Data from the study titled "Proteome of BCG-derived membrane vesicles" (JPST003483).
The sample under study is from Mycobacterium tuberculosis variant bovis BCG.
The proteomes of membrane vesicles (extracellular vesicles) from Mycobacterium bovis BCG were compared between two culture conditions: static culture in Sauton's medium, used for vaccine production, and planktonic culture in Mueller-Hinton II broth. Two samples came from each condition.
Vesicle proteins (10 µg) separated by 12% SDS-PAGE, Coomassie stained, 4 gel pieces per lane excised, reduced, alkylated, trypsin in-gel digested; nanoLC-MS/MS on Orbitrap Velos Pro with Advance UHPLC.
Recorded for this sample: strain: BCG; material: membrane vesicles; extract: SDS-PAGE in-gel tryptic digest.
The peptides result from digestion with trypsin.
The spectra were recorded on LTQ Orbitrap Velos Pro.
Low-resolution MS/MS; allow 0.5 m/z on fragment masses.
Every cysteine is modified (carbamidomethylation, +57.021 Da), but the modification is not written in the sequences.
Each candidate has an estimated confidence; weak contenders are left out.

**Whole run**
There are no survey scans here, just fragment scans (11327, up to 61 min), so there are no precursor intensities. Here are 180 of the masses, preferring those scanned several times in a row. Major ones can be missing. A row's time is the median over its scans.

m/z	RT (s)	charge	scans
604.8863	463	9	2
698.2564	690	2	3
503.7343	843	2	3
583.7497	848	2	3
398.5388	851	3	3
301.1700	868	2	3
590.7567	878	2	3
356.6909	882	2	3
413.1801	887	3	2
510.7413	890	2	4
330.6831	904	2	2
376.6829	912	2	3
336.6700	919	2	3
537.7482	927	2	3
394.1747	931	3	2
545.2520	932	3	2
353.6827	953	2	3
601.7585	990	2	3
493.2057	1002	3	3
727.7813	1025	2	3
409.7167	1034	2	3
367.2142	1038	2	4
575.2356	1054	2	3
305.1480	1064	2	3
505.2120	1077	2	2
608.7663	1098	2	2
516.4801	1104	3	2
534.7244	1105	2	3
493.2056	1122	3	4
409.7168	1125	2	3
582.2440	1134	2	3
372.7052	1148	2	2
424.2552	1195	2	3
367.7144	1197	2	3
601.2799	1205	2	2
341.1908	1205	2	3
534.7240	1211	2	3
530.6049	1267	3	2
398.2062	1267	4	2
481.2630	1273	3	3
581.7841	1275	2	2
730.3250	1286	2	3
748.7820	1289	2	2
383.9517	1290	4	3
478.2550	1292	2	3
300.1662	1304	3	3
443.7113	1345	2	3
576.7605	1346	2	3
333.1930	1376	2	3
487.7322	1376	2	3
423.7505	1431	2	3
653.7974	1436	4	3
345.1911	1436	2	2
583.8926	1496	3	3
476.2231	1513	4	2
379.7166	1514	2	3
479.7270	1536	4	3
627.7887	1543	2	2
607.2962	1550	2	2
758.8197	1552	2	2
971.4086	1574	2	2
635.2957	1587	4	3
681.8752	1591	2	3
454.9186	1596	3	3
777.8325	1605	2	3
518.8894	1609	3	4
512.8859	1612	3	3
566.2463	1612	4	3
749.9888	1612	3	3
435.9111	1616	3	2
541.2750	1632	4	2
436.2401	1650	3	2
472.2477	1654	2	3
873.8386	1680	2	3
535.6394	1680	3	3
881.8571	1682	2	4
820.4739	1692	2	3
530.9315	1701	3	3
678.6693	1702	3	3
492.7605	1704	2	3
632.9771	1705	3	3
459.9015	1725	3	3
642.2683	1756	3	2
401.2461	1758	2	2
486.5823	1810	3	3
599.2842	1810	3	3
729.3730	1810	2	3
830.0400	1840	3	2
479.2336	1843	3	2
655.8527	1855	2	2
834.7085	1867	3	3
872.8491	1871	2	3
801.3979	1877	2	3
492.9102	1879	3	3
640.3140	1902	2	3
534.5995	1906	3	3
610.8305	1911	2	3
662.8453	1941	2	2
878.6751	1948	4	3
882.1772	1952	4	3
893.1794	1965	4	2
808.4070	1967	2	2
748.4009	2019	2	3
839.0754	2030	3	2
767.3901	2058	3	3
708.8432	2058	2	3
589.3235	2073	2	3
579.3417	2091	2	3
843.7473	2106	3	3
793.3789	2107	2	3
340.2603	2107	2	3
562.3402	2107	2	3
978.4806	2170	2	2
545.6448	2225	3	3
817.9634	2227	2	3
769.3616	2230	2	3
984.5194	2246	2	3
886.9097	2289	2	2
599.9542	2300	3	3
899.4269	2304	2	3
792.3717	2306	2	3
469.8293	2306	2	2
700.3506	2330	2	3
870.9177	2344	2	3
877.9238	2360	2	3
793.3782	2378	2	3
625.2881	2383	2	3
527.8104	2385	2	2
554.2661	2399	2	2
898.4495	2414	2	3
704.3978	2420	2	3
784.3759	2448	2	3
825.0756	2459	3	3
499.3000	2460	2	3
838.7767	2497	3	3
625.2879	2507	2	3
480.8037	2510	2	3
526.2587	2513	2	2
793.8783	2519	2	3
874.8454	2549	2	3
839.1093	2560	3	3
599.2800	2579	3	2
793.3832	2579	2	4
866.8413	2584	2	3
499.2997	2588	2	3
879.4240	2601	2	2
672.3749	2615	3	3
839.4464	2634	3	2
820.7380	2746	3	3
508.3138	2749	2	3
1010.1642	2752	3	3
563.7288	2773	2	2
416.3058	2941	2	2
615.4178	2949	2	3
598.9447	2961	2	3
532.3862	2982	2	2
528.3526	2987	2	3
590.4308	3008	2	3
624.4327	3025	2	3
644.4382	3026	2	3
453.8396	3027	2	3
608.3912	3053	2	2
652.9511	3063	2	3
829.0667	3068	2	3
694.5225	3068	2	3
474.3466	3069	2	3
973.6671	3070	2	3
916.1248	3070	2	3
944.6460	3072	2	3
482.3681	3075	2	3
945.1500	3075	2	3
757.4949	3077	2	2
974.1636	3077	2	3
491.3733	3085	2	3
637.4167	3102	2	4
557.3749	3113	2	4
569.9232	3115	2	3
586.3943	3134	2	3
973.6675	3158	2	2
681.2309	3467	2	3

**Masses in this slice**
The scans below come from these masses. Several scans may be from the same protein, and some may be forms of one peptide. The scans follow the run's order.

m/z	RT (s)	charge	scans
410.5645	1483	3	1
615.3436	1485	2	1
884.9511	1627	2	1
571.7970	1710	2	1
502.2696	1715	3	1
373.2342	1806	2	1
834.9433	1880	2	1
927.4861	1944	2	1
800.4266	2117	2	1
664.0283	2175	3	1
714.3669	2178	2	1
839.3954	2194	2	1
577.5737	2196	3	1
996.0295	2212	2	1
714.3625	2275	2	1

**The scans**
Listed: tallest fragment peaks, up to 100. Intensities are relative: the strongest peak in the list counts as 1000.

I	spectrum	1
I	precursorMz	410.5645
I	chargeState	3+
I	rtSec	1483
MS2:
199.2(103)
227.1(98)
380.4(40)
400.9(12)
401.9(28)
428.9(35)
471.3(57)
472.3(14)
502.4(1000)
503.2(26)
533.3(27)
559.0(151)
Plausible peptides:
1) ILFNRDPAQR, probability 90%
Protein: UPF0182 protein Rv3193c (Rv3193c, P9WFL3)
Peaks accounted for:
a2: 199.2
b2: 227.1
b6^2+: 380.4
y8^2+: 502.4
y9^2+: 559.0

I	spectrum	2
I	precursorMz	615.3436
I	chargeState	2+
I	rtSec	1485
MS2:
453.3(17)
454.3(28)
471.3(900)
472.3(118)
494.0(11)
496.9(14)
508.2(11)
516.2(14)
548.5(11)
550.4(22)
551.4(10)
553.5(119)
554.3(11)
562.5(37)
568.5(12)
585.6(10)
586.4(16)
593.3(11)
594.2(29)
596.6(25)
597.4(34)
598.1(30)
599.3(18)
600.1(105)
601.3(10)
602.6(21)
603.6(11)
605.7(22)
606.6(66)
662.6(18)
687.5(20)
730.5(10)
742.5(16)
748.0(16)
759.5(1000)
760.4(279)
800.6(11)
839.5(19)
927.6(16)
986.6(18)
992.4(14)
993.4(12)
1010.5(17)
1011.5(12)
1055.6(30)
Plausible peptides:
1) ILFNRDPAQR, probability 98%
Protein: UPF0182 protein Rv3193c (Rv3193c, P9WFL3)
Peaks accounted for:
y4-NH3: 454.3
y4: 471.3
y4 13C: 472.3
precursor-H2O^2+: 606.6
b6: 759.5
b6 13C: 760.4
b9: 1055.6

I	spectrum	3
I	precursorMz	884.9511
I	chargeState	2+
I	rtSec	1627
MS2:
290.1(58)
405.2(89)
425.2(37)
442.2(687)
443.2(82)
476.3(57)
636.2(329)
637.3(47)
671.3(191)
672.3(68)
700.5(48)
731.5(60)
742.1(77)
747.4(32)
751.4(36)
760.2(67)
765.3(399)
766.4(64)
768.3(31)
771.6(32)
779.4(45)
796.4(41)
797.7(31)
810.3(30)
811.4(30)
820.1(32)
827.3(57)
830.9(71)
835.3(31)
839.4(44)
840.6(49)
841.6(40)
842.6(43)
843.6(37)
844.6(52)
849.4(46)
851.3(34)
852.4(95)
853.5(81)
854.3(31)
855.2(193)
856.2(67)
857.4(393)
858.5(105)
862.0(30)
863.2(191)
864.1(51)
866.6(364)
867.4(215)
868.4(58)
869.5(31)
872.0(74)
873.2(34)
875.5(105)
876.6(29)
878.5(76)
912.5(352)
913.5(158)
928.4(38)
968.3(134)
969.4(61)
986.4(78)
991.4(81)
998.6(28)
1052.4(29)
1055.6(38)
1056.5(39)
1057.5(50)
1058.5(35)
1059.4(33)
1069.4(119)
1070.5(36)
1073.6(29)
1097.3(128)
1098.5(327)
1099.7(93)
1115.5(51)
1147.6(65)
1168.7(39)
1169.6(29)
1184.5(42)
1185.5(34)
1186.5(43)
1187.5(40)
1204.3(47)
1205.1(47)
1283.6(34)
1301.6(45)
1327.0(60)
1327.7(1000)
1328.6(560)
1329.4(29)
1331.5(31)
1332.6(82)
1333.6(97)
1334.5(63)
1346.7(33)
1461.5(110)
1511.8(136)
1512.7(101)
Plausible peptides:
1) TRPVFVPDADNDPVAR, probability 90%
Protein: UPF0182 protein Rv3193c (Rv3193c, P9WFL3)
Peaks accounted for:
y4-NH3: 425.2
y4: 442.2
y4 13C: 443.2
y6: 671.3
b6: 700.5
y7-H2O: 768.3
b7-H2O: 779.4
y8-H2O: 839.4
y8: 857.4
y8 13C: 858.5
b8: 912.5
b8 13C: 913.5
y10-NH3: 1052.4
y10: 1069.4
y10 13C: 1070.5
b10: 1098.5
b10 13C: 1099.7
b12: 1327.7
b12 13C: 1328.6
y14: 1511.8
y14 13C: 1512.7

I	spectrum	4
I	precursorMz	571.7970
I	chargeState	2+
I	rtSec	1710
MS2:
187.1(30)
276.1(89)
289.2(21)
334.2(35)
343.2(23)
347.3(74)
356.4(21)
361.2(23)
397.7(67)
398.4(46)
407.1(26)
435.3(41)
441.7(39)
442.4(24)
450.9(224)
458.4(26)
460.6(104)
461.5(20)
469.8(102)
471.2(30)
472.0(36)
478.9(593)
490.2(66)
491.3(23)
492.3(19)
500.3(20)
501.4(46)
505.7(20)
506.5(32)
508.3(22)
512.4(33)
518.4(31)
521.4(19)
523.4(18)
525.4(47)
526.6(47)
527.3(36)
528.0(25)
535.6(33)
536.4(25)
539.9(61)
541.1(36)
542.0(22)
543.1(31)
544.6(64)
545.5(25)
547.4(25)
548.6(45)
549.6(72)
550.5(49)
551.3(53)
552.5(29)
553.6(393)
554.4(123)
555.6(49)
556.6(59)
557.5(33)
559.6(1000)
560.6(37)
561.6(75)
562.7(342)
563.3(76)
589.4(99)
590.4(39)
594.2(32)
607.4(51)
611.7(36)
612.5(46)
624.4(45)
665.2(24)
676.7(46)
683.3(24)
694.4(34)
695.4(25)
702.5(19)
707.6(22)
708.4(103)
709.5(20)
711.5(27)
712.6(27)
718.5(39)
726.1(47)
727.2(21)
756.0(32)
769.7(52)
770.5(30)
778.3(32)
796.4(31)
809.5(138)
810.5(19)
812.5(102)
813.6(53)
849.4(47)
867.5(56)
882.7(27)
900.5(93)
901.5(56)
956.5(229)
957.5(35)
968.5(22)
Plausible peptides:
1) SVFTTM(+15.99)LATR, probability 99%
Protein: UPF0182 protein Rv3193c (Rv3193c, P9WFL3)
Peaks accounted for:
b2: 187.1
y2: 276.1
b3: 334.2
y3: 347.3
b4: 435.3
y4-H2O: 442.4
y8-H2O^2+: 469.8
y8^2+: 478.9
b5-H2O: 518.4
precursor-H2O^2+: 562.7
y5-H2O: 589.4
y5: 607.4
b6: 683.3
y6: 708.4
y6 13C: 709.5
b7: 796.4
y7: 809.5
y7 13C: 810.5
b8-H2O: 849.4
b8: 867.5
y8: 956.5
y8 13C: 957.5
b9: 968.5

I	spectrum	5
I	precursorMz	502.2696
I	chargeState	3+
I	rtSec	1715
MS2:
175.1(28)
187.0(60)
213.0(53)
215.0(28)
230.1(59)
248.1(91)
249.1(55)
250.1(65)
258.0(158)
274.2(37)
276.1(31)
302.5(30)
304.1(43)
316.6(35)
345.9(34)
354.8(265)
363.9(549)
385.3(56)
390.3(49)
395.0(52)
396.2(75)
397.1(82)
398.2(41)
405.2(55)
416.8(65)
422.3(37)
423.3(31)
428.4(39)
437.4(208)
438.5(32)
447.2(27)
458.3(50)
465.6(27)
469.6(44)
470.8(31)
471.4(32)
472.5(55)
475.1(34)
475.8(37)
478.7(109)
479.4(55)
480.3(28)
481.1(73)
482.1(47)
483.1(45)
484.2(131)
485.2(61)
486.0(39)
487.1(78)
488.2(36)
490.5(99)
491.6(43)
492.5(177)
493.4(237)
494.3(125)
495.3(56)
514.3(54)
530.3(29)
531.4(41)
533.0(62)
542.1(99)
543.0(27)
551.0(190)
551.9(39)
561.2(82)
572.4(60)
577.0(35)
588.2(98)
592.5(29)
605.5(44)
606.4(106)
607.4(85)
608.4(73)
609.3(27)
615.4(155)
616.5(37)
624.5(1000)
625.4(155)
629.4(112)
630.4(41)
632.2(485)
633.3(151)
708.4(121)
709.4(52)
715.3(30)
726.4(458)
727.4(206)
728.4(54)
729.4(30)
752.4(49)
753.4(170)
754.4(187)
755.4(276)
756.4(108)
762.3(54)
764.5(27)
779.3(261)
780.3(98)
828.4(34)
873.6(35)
Plausible peptides:
1) AWM(+15.99)QVFPGTVKPK, probability 99%
Protein: UPF0182 protein Rv3193c (Rv3193c, P9WFL3)
Peaks accounted for:
a2: 230.1
b2: 258.0
y7-H2O^2+: 354.8
y7^2+: 363.9
y8^2+: 437.4
y10^2+: 551.0
y5: 572.4
y11^2+: 624.5
y6: 629.4
y6 13C: 630.4
b5: 632.2
b5 13C: 633.3
y7-H2O or y12-H2O^2+: 708.4
y7: 726.4
y7 13C: 727.4
b6: 779.3
b6 13C: 780.3
y8: 873.6

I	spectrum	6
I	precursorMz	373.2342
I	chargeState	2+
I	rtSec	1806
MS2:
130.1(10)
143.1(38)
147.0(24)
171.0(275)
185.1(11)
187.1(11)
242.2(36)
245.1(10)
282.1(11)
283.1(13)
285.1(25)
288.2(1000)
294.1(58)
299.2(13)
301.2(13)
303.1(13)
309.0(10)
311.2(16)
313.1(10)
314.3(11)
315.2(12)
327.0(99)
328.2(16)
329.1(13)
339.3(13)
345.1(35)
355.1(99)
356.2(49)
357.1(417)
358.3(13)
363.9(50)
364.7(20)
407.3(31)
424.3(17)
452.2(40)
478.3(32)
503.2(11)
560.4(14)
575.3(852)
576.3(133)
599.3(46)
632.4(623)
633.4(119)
Plausible peptides:
1) IGPALFK, probability 99%
Protein: Uncharacterized membrane protein Rv0364 (Rv0364, P9WP09)
Peaks accounted for:
a2: 143.1
y1: 147.0
b2: 171.0
y5^2+: 288.2
y2: 294.1
y3: 407.3
b5: 452.2
y4: 478.3
y5: 575.3
y5 13C: 576.3
b6: 599.3
y6: 632.4
y6 13C: 633.4

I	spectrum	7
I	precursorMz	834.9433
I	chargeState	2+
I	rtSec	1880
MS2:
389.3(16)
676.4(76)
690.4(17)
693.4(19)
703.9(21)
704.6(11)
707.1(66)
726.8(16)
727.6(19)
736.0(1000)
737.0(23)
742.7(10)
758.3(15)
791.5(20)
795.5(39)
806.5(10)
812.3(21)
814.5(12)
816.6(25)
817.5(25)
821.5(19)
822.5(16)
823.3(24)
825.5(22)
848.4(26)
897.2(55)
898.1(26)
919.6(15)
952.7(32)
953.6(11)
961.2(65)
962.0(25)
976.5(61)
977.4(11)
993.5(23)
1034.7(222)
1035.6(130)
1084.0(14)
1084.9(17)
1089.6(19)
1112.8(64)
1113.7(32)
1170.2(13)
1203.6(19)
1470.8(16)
Plausible peptides:
1) VVPGLNLGAGDPM(+15.99)SGLR, probability 99%
Protein: Isoniazid-induced protein IniB (iniB, P9WJ97)
Peaks accounted for:
y15^2+: 736.0
y7: 791.5
b9: 821.5
y8: 848.4
y10: 976.5
y10 13C: 977.4
b11: 993.5

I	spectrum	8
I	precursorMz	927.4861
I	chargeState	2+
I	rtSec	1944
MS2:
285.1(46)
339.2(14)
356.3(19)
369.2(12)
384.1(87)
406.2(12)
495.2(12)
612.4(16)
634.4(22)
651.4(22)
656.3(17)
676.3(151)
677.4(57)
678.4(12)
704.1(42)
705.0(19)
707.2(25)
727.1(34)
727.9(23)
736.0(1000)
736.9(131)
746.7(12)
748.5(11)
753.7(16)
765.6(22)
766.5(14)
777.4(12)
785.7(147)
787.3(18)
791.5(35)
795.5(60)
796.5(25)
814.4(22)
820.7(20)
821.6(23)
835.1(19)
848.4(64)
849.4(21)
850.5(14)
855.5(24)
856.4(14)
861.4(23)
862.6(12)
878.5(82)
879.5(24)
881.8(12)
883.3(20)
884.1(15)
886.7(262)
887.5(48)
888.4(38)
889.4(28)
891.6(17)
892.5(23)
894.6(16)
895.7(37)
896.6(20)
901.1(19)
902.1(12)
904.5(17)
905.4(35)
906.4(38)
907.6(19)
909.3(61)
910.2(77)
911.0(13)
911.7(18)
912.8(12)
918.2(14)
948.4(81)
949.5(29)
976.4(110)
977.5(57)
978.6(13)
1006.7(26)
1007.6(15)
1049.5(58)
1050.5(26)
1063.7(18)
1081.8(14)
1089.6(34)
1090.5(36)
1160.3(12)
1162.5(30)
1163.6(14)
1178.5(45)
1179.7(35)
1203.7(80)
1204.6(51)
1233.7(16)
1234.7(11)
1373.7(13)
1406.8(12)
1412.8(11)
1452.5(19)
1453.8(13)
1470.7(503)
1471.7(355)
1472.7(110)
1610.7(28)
Compared with scan 7, the neutral mass is about 185.09 Da heavier. Recurring here: scan 7's y8, y10 and y15^2+. Shifted by that mass: scan 7's b9 to 1006.7 (b11 here), b11 to 1178.5 (b13 here).
Plausible peptides:
1) ANVVPGLNLGAGDPM(+15.99)SGLR, probability 95%
Protein: Isoniazid-induced protein IniB (iniB, P9WJ97)
Peaks accounted for:
b3: 285.1
b4: 384.1
b7-NH3: 634.4
b7: 651.4
y6: 676.3
y6 13C: 677.4
y15^2+: 736.0
y16^2+: 785.7
y8: 848.4
y8 13C: 849.4
b9: 878.5
b9 13C: 879.5
y10: 976.4
y10 13C: 977.5
b11: 1006.7
b11 13C: 1007.6
y11: 1089.6
b13: 1178.5
b13 13C: 1179.7
y12: 1203.7
y12 13C: 1204.6
y15: 1470.7
y15 13C: 1471.7

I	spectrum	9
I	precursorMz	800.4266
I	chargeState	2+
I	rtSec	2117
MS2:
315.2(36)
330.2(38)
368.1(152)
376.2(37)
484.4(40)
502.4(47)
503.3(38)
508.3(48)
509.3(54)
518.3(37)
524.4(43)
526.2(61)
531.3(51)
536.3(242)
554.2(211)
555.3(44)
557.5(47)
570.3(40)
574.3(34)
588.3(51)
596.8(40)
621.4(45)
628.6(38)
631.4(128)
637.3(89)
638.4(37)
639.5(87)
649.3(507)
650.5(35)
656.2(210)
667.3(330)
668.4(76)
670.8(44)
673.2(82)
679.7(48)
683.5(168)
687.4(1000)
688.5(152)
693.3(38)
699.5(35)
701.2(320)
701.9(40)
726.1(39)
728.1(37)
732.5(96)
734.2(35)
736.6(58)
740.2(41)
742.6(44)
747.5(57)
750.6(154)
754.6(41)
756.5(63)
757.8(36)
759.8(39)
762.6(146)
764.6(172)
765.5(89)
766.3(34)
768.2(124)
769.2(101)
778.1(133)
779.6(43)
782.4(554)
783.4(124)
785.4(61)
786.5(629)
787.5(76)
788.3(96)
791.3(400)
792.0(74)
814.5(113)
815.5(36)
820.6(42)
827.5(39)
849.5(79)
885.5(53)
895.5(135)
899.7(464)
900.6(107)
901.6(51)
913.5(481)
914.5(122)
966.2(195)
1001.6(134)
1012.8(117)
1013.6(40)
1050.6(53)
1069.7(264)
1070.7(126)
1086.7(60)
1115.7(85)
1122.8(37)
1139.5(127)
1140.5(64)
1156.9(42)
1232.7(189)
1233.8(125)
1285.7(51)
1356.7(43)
Plausible peptides:
1) M(+15.99)GYYGLLVPSTALAK, probability 95%
Protein: Terminal beta-(1->2)-arabinofuranosyltransferase (aftB, O53582)
Peaks accounted for:
b3: 368.1
b4: 531.3
b5-H2O: 570.3
b5: 588.3
y7: 687.4
y7 13C: 688.5
b6: 701.2
y8: 786.5
y8 13C: 787.5
precursor-H2O^2+: 791.3
b7: 814.5
b7 13C: 815.5
b8-H2O: 895.5
y9: 899.7
y9 13C: 900.6
b8: 913.5
b8 13C: 914.5
y10: 1012.8
y10 13C: 1013.6
y11: 1069.7
y11 13C: 1070.7
y12: 1232.7
y12 13C: 1233.8

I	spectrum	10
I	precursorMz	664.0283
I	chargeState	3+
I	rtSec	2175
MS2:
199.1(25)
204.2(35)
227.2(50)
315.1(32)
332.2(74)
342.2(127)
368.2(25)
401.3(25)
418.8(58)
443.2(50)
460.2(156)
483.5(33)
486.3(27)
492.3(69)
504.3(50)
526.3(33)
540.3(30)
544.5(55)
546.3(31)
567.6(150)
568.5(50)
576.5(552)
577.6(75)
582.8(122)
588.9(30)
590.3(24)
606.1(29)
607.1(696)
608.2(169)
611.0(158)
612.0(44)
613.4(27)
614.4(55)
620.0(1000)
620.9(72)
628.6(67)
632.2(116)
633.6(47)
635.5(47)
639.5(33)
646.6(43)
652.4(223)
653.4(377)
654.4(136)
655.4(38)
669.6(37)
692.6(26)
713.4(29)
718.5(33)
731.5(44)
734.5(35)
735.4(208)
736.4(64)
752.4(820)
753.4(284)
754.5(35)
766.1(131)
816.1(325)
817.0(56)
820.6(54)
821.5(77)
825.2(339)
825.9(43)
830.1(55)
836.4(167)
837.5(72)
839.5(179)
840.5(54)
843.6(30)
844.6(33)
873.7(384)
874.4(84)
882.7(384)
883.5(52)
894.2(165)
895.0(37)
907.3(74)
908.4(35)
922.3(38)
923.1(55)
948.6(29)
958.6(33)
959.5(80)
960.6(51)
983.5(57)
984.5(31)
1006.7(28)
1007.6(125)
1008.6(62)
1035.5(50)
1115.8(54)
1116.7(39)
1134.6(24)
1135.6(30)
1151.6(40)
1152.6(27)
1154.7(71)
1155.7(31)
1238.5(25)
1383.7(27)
Plausible peptides:
1) LLDPTIVSPAFTQFQQGK, probability 99%
Protein: UPF0182 protein Rv3193c (Rv3193c, P9WFL3)
Peaks accounted for:
a2: 199.1
y2: 204.2
b2: 227.2
y3-NH3: 315.1
y3: 332.2
b3: 342.2
y4-NH3: 443.2
y4: 460.2
b10^2+: 504.3
b5: 540.3
y10-H2O^2+: 567.6
y10^2+: 576.5
y5-NH3: 590.3
y5: 607.1
y5 13C: 608.2
y11-H2O^2+: 611.0
y11^2+: 620.0
b6: 653.4
b6 13C: 654.4
y6: 735.4
y6 13C: 736.4
b7: 752.4
b7 13C: 753.4
b14^2+: 766.1
y15-H2O^2+: 816.1
y15^2+: 825.2
y7: 836.4
y7 13C: 837.5
b8: 839.5
b8 13C: 840.5
y16-H2O^2+: 873.7
y16^2+: 882.7
b16^2+: 894.2
y8: 983.5
y8 13C: 984.5
b10: 1007.6
b10 13C: 1008.6
y10: 1151.6
y10 13C: 1152.6
b11: 1154.7
b11 13C: 1155.7
y11: 1238.5
b13: 1383.7

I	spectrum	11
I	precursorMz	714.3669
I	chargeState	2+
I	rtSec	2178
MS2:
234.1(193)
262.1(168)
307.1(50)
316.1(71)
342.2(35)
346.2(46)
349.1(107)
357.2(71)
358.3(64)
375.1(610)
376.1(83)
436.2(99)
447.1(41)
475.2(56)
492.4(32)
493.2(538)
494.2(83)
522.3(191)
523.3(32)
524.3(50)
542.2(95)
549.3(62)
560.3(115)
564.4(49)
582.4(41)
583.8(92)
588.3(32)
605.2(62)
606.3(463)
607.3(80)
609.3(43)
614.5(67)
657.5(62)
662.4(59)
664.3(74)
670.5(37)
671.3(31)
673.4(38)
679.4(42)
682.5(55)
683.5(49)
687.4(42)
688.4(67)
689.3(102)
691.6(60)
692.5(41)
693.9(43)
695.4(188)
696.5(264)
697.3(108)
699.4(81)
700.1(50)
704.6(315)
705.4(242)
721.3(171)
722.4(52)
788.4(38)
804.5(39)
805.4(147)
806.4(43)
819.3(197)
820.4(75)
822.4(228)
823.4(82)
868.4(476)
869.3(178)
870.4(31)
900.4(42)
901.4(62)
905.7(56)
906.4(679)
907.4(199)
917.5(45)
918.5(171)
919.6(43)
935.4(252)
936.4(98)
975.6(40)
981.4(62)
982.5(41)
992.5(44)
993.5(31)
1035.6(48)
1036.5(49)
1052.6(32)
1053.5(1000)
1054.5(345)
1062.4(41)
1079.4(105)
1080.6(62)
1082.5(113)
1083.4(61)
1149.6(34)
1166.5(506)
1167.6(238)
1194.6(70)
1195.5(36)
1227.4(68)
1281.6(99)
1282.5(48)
Plausible peptides:
1) NFLFSNVIGSN(+0.98)SK, probability 99%
Protein: UPF0182 protein Rv3193c (Rv3193c, P9WFL3)
Peaks accounted for:
y2 or a2: 234.1
b2: 262.1
y3: 349.1
b3-H2O: 357.2
b3: 375.1
b3 13C: 376.1
y4: 436.2
y5-H2O: 475.2
y5: 493.2
y5 13C: 494.2
b4: 522.3
b4 13C: 523.3
y11^2+: 583.8
y6-H2O: 588.3
y6: 606.3
y6 13C: 607.3
b5: 609.3
b7-NH3: 805.4
b7-NH3 13C: 806.4
y8: 819.3
y8 13C: 820.4
b7: 822.4
b7 13C: 823.4
y9: 906.4
y9 13C: 907.4
b8-H2O: 917.5
b8-NH3: 918.5
b8-NH3 13C: 919.6
b8: 935.4
b8 13C: 936.4
b9-NH3: 975.6
b9: 992.5
b9 13C: 993.5
y10-H2O: 1035.6
y10-NH3: 1036.5
y10: 1053.5
y10 13C: 1054.5
b10-NH3: 1062.4
b10: 1079.4
b10 13C: 1080.6
y11-NH3: 1149.6
y11: 1166.5
y11 13C: 1167.6
b11: 1194.6
b11 13C: 1195.5
b12: 1281.6
b12 13C: 1282.5

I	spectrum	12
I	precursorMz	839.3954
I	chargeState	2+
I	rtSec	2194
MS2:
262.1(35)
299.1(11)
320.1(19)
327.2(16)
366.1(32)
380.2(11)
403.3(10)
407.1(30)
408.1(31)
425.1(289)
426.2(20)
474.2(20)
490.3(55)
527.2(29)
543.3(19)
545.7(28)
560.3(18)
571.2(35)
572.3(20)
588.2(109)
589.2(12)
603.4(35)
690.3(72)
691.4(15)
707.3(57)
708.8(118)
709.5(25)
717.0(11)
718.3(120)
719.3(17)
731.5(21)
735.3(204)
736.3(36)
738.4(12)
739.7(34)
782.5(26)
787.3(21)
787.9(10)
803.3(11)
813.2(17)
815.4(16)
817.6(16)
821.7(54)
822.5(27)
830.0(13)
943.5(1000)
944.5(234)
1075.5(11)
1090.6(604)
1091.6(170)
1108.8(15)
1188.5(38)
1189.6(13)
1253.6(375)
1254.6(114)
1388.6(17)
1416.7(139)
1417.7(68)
Plausible peptides:
1) NFYYFPDQLSIDR, probability 99%
Protein: UPF0182 protein Rv3193c (Rv3193c, P9WFL3)
Peaks accounted for:
b2: 262.1
y6^2+: 366.1
b3-H2O: 407.1
b3-NH3: 408.1
b3: 425.1
b3 13C: 426.2
y4: 490.3
y9^2+: 545.7
b4-NH3: 571.2
b4: 588.2
b4 13C: 589.2
y5: 603.4
a5: 707.3
y11^2+: 708.8
b5-NH3: 718.3
b5-NH3 13C: 719.3
y6: 731.5
b5: 735.3
b5 13C: 736.3
y12^2+: 782.5
y8: 943.5
y8 13C: 944.5
b8: 1075.5
y9: 1090.6
y9 13C: 1091.6
b9: 1188.5
b9 13C: 1189.6
y10: 1253.6
y10 13C: 1254.6
y11: 1416.7
y11 13C: 1417.7

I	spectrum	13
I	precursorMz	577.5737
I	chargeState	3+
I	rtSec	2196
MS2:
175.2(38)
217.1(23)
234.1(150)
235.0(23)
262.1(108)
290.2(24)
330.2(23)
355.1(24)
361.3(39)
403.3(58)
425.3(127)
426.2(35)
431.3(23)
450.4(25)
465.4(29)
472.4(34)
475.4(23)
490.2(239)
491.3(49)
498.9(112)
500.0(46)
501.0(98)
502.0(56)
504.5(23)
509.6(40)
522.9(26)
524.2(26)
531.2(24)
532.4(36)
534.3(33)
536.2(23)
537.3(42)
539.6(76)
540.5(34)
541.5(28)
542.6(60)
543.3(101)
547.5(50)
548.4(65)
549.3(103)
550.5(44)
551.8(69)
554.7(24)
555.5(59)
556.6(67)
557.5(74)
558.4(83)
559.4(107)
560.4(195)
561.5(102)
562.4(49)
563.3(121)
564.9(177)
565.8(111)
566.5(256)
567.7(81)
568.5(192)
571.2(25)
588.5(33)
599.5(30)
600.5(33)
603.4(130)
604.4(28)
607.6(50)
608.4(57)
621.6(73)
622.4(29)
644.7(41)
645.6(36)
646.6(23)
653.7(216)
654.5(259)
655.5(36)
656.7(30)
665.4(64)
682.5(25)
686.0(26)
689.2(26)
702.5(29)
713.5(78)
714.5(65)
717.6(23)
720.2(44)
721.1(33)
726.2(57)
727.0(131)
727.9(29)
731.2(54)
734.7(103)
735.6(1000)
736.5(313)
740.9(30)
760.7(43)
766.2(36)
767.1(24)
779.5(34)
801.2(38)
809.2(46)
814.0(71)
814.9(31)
Against scan 12, the neutral mass is about 52.92 Da heavier. The peaks in common include scan 12's b2, b3, y4 and y5. Moved by the same mass, divided by the ion's charge: that scan's y11^2+ to 735.6.
Plausible peptides:
1) NFYYFPDQLSIDR and an iron(III) ion in place of three protons (+52.911 Da), position not fixed by the fragments, probability 90%
Protein: UPF0182 protein Rv3193c (Rv3193c, P9WFL3)
Peaks accounted for:
y1: 175.2
a2: 234.1
b2: 262.1
y2: 290.2
y3: 403.3
b3: 425.3
b3 13C: 426.2
y4: 490.2
y4 13C: 491.3
y8^2+: 498.9
b7^2+: 501.0
y9-H2O^2+: 563.3
b8^2+: 564.9
y5: 603.4
y5 13C: 604.4
y10^2+: 653.7
y11^2+: 735.6

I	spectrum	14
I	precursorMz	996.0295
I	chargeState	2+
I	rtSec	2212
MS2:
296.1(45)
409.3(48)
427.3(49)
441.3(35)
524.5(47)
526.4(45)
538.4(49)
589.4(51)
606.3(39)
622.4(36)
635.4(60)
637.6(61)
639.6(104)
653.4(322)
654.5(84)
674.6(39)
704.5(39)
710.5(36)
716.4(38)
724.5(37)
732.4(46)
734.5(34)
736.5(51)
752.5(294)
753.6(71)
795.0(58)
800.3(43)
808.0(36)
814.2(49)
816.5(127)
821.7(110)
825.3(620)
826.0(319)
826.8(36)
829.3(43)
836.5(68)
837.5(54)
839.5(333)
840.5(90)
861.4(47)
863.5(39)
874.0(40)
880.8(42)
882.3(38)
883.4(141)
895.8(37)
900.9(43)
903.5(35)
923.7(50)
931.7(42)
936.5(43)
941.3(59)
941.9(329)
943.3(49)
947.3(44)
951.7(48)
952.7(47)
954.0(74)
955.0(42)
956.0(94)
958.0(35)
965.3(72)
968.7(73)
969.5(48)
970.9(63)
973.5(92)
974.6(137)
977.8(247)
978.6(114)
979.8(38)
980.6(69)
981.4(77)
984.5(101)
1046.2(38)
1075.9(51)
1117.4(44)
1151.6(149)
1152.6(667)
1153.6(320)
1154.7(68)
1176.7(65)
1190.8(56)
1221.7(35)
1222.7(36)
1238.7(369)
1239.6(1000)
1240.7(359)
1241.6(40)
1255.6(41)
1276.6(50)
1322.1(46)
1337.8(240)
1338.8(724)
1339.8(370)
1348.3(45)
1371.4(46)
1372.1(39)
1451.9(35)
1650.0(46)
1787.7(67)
Plausible peptides:
1) LLDPTIVSPAFTQ(+0.98)FQQGK, probability 35%
2) LLDPTIVSPAFTQFQQ(+0.98)GK, probability 35%
3) LLDPTIVSPAFTQFQ(+0.98)QGK, probability 30%
The fragments leave the site open.
Protein: UPF0182 protein Rv3193c (Rv3193c, P9WFL3)
Peaks accounted for (top candidate):
y5-H2O: 589.4
b6-H2O: 635.4
b6: 653.4
b6 13C: 654.5
a7: 724.5
b7-H2O: 734.5
y6: 736.5
b7: 752.5
b7 13C: 753.6
y15-H2O^2+: 816.5
y15^2+: 825.3
y7: 837.5
b8: 839.5
b8 13C: 840.5
y16^2+: 883.4
b9: 936.5
y8: 984.5
y10: 1152.6
y10 13C: 1153.6
b11: 1154.7
y11-H2O: 1221.7
y11-NH3: 1222.7
y11: 1239.6
y11 13C: 1240.7
b12: 1255.6
y12: 1338.8
y12 13C: 1339.8
y13: 1451.9
y15: 1650.0

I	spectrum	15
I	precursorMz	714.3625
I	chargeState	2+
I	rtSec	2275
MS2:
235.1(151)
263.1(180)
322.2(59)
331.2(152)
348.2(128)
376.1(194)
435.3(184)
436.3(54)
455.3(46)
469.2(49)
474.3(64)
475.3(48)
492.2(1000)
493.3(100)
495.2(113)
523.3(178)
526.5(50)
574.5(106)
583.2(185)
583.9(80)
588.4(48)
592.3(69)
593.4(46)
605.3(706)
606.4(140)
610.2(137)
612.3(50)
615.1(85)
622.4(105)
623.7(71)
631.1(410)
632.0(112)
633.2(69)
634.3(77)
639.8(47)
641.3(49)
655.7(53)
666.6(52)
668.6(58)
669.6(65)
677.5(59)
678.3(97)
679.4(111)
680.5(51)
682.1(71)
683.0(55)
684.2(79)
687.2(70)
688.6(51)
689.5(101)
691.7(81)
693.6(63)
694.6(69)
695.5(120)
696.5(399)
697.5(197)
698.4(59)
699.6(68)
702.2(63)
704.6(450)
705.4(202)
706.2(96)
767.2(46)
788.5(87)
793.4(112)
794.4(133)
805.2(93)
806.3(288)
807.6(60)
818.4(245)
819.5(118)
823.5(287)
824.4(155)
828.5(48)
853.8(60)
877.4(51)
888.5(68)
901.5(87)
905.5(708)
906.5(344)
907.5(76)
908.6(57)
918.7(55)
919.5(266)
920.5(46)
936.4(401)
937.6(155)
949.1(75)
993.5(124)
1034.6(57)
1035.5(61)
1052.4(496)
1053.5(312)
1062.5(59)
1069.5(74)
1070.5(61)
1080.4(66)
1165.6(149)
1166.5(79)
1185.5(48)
Plausible peptides:
1) N(+0.98)FLFSNVIGSNSK, probability 98%
Protein: UPF0182 protein Rv3193c (Rv3193c, P9WFL3)
Peaks accounted for:
a2: 235.1
b2: 263.1
y3-NH3: 331.2
y3 or a3: 348.2
b3: 376.1
y4: 435.3
y4 13C: 436.3
y5-H2O: 474.3
y5: 492.2
y5 13C: 493.3
a4: 495.2
b4: 523.3
y11^2+: 583.2
b5-H2O: 592.3
y6: 605.3
y6 13C: 606.4
b5: 610.2
precursor-H2O^2+: 705.4
b7-NH3: 806.3
y8: 818.4
y8 13C: 819.5
b7: 823.5
b7 13C: 824.4
y9-NH3: 888.5
y9: 905.5
y9 13C: 906.5
b8-NH3: 919.5
b8-NH3 13C: 920.5
b8: 936.4
b8 13C: 937.6
b9: 993.5
y10-H2O: 1034.6
y10-NH3: 1035.5
y10: 1052.4
y10 13C: 1053.5
b10-H2O: 1062.5
y11: 1165.6

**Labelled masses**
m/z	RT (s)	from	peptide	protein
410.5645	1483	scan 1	ILFNRDPAQR	Rv3193c
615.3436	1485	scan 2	ILFNRDPAQR	Rv3193c
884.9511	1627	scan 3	TRPVFVPDADNDPVAR	Rv3193c
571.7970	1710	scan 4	SVFTTM(+15.99)LATR	Rv3193c
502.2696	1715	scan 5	AWM(+15.99)QVFPGTVKPK	Rv3193c
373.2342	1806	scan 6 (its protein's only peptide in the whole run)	IGPALFK	Rv0364 (rests on one peptide)
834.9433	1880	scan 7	VVPGLNLGAGDPM(+15.99)SGLR	iniB
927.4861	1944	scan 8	ANVVPGLNLGAGDPM(+15.99)SGLR	iniB
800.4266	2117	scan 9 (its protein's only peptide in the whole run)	M(+15.99)GYYGLLVPSTALAK	aftB (rests on one peptide)
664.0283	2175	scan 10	LLDPTIVSPAFTQFQQGK	Rv3193c
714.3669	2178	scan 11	NFLFSNVIGSN(+0.98)SK	Rv3193c
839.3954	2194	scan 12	NFYYFPDQLSIDR	Rv3193c
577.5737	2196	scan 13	NFYYFPDQLSIDR with an iron(III) ion in place of three protons (+52.911 Da); the site is not settled	Rv3193c
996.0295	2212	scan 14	LLDPTIVSPAFTQ(+0.98)FQQGK (site uncertain)	Rv3193c
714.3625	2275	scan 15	N(+0.98)FLFSNVIGSNSK	Rv3193c

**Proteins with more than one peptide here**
- Scans 1, 2, 3, 4, 5, 10, 11, 12, 13, 14 and 15: 7 peptides of UPF0182 protein Rv3193c (Rv3193c, P9WFL3). These scans cover residues 53-62, 87-102, 370-400, 554-576 and 673-685 of its 992 residues.
- Scans 7 and 8: 2 peptides of Isoniazid-induced protein IniB (iniB, P9WJ97). These scans cover residues 47-65 of its 479 residues.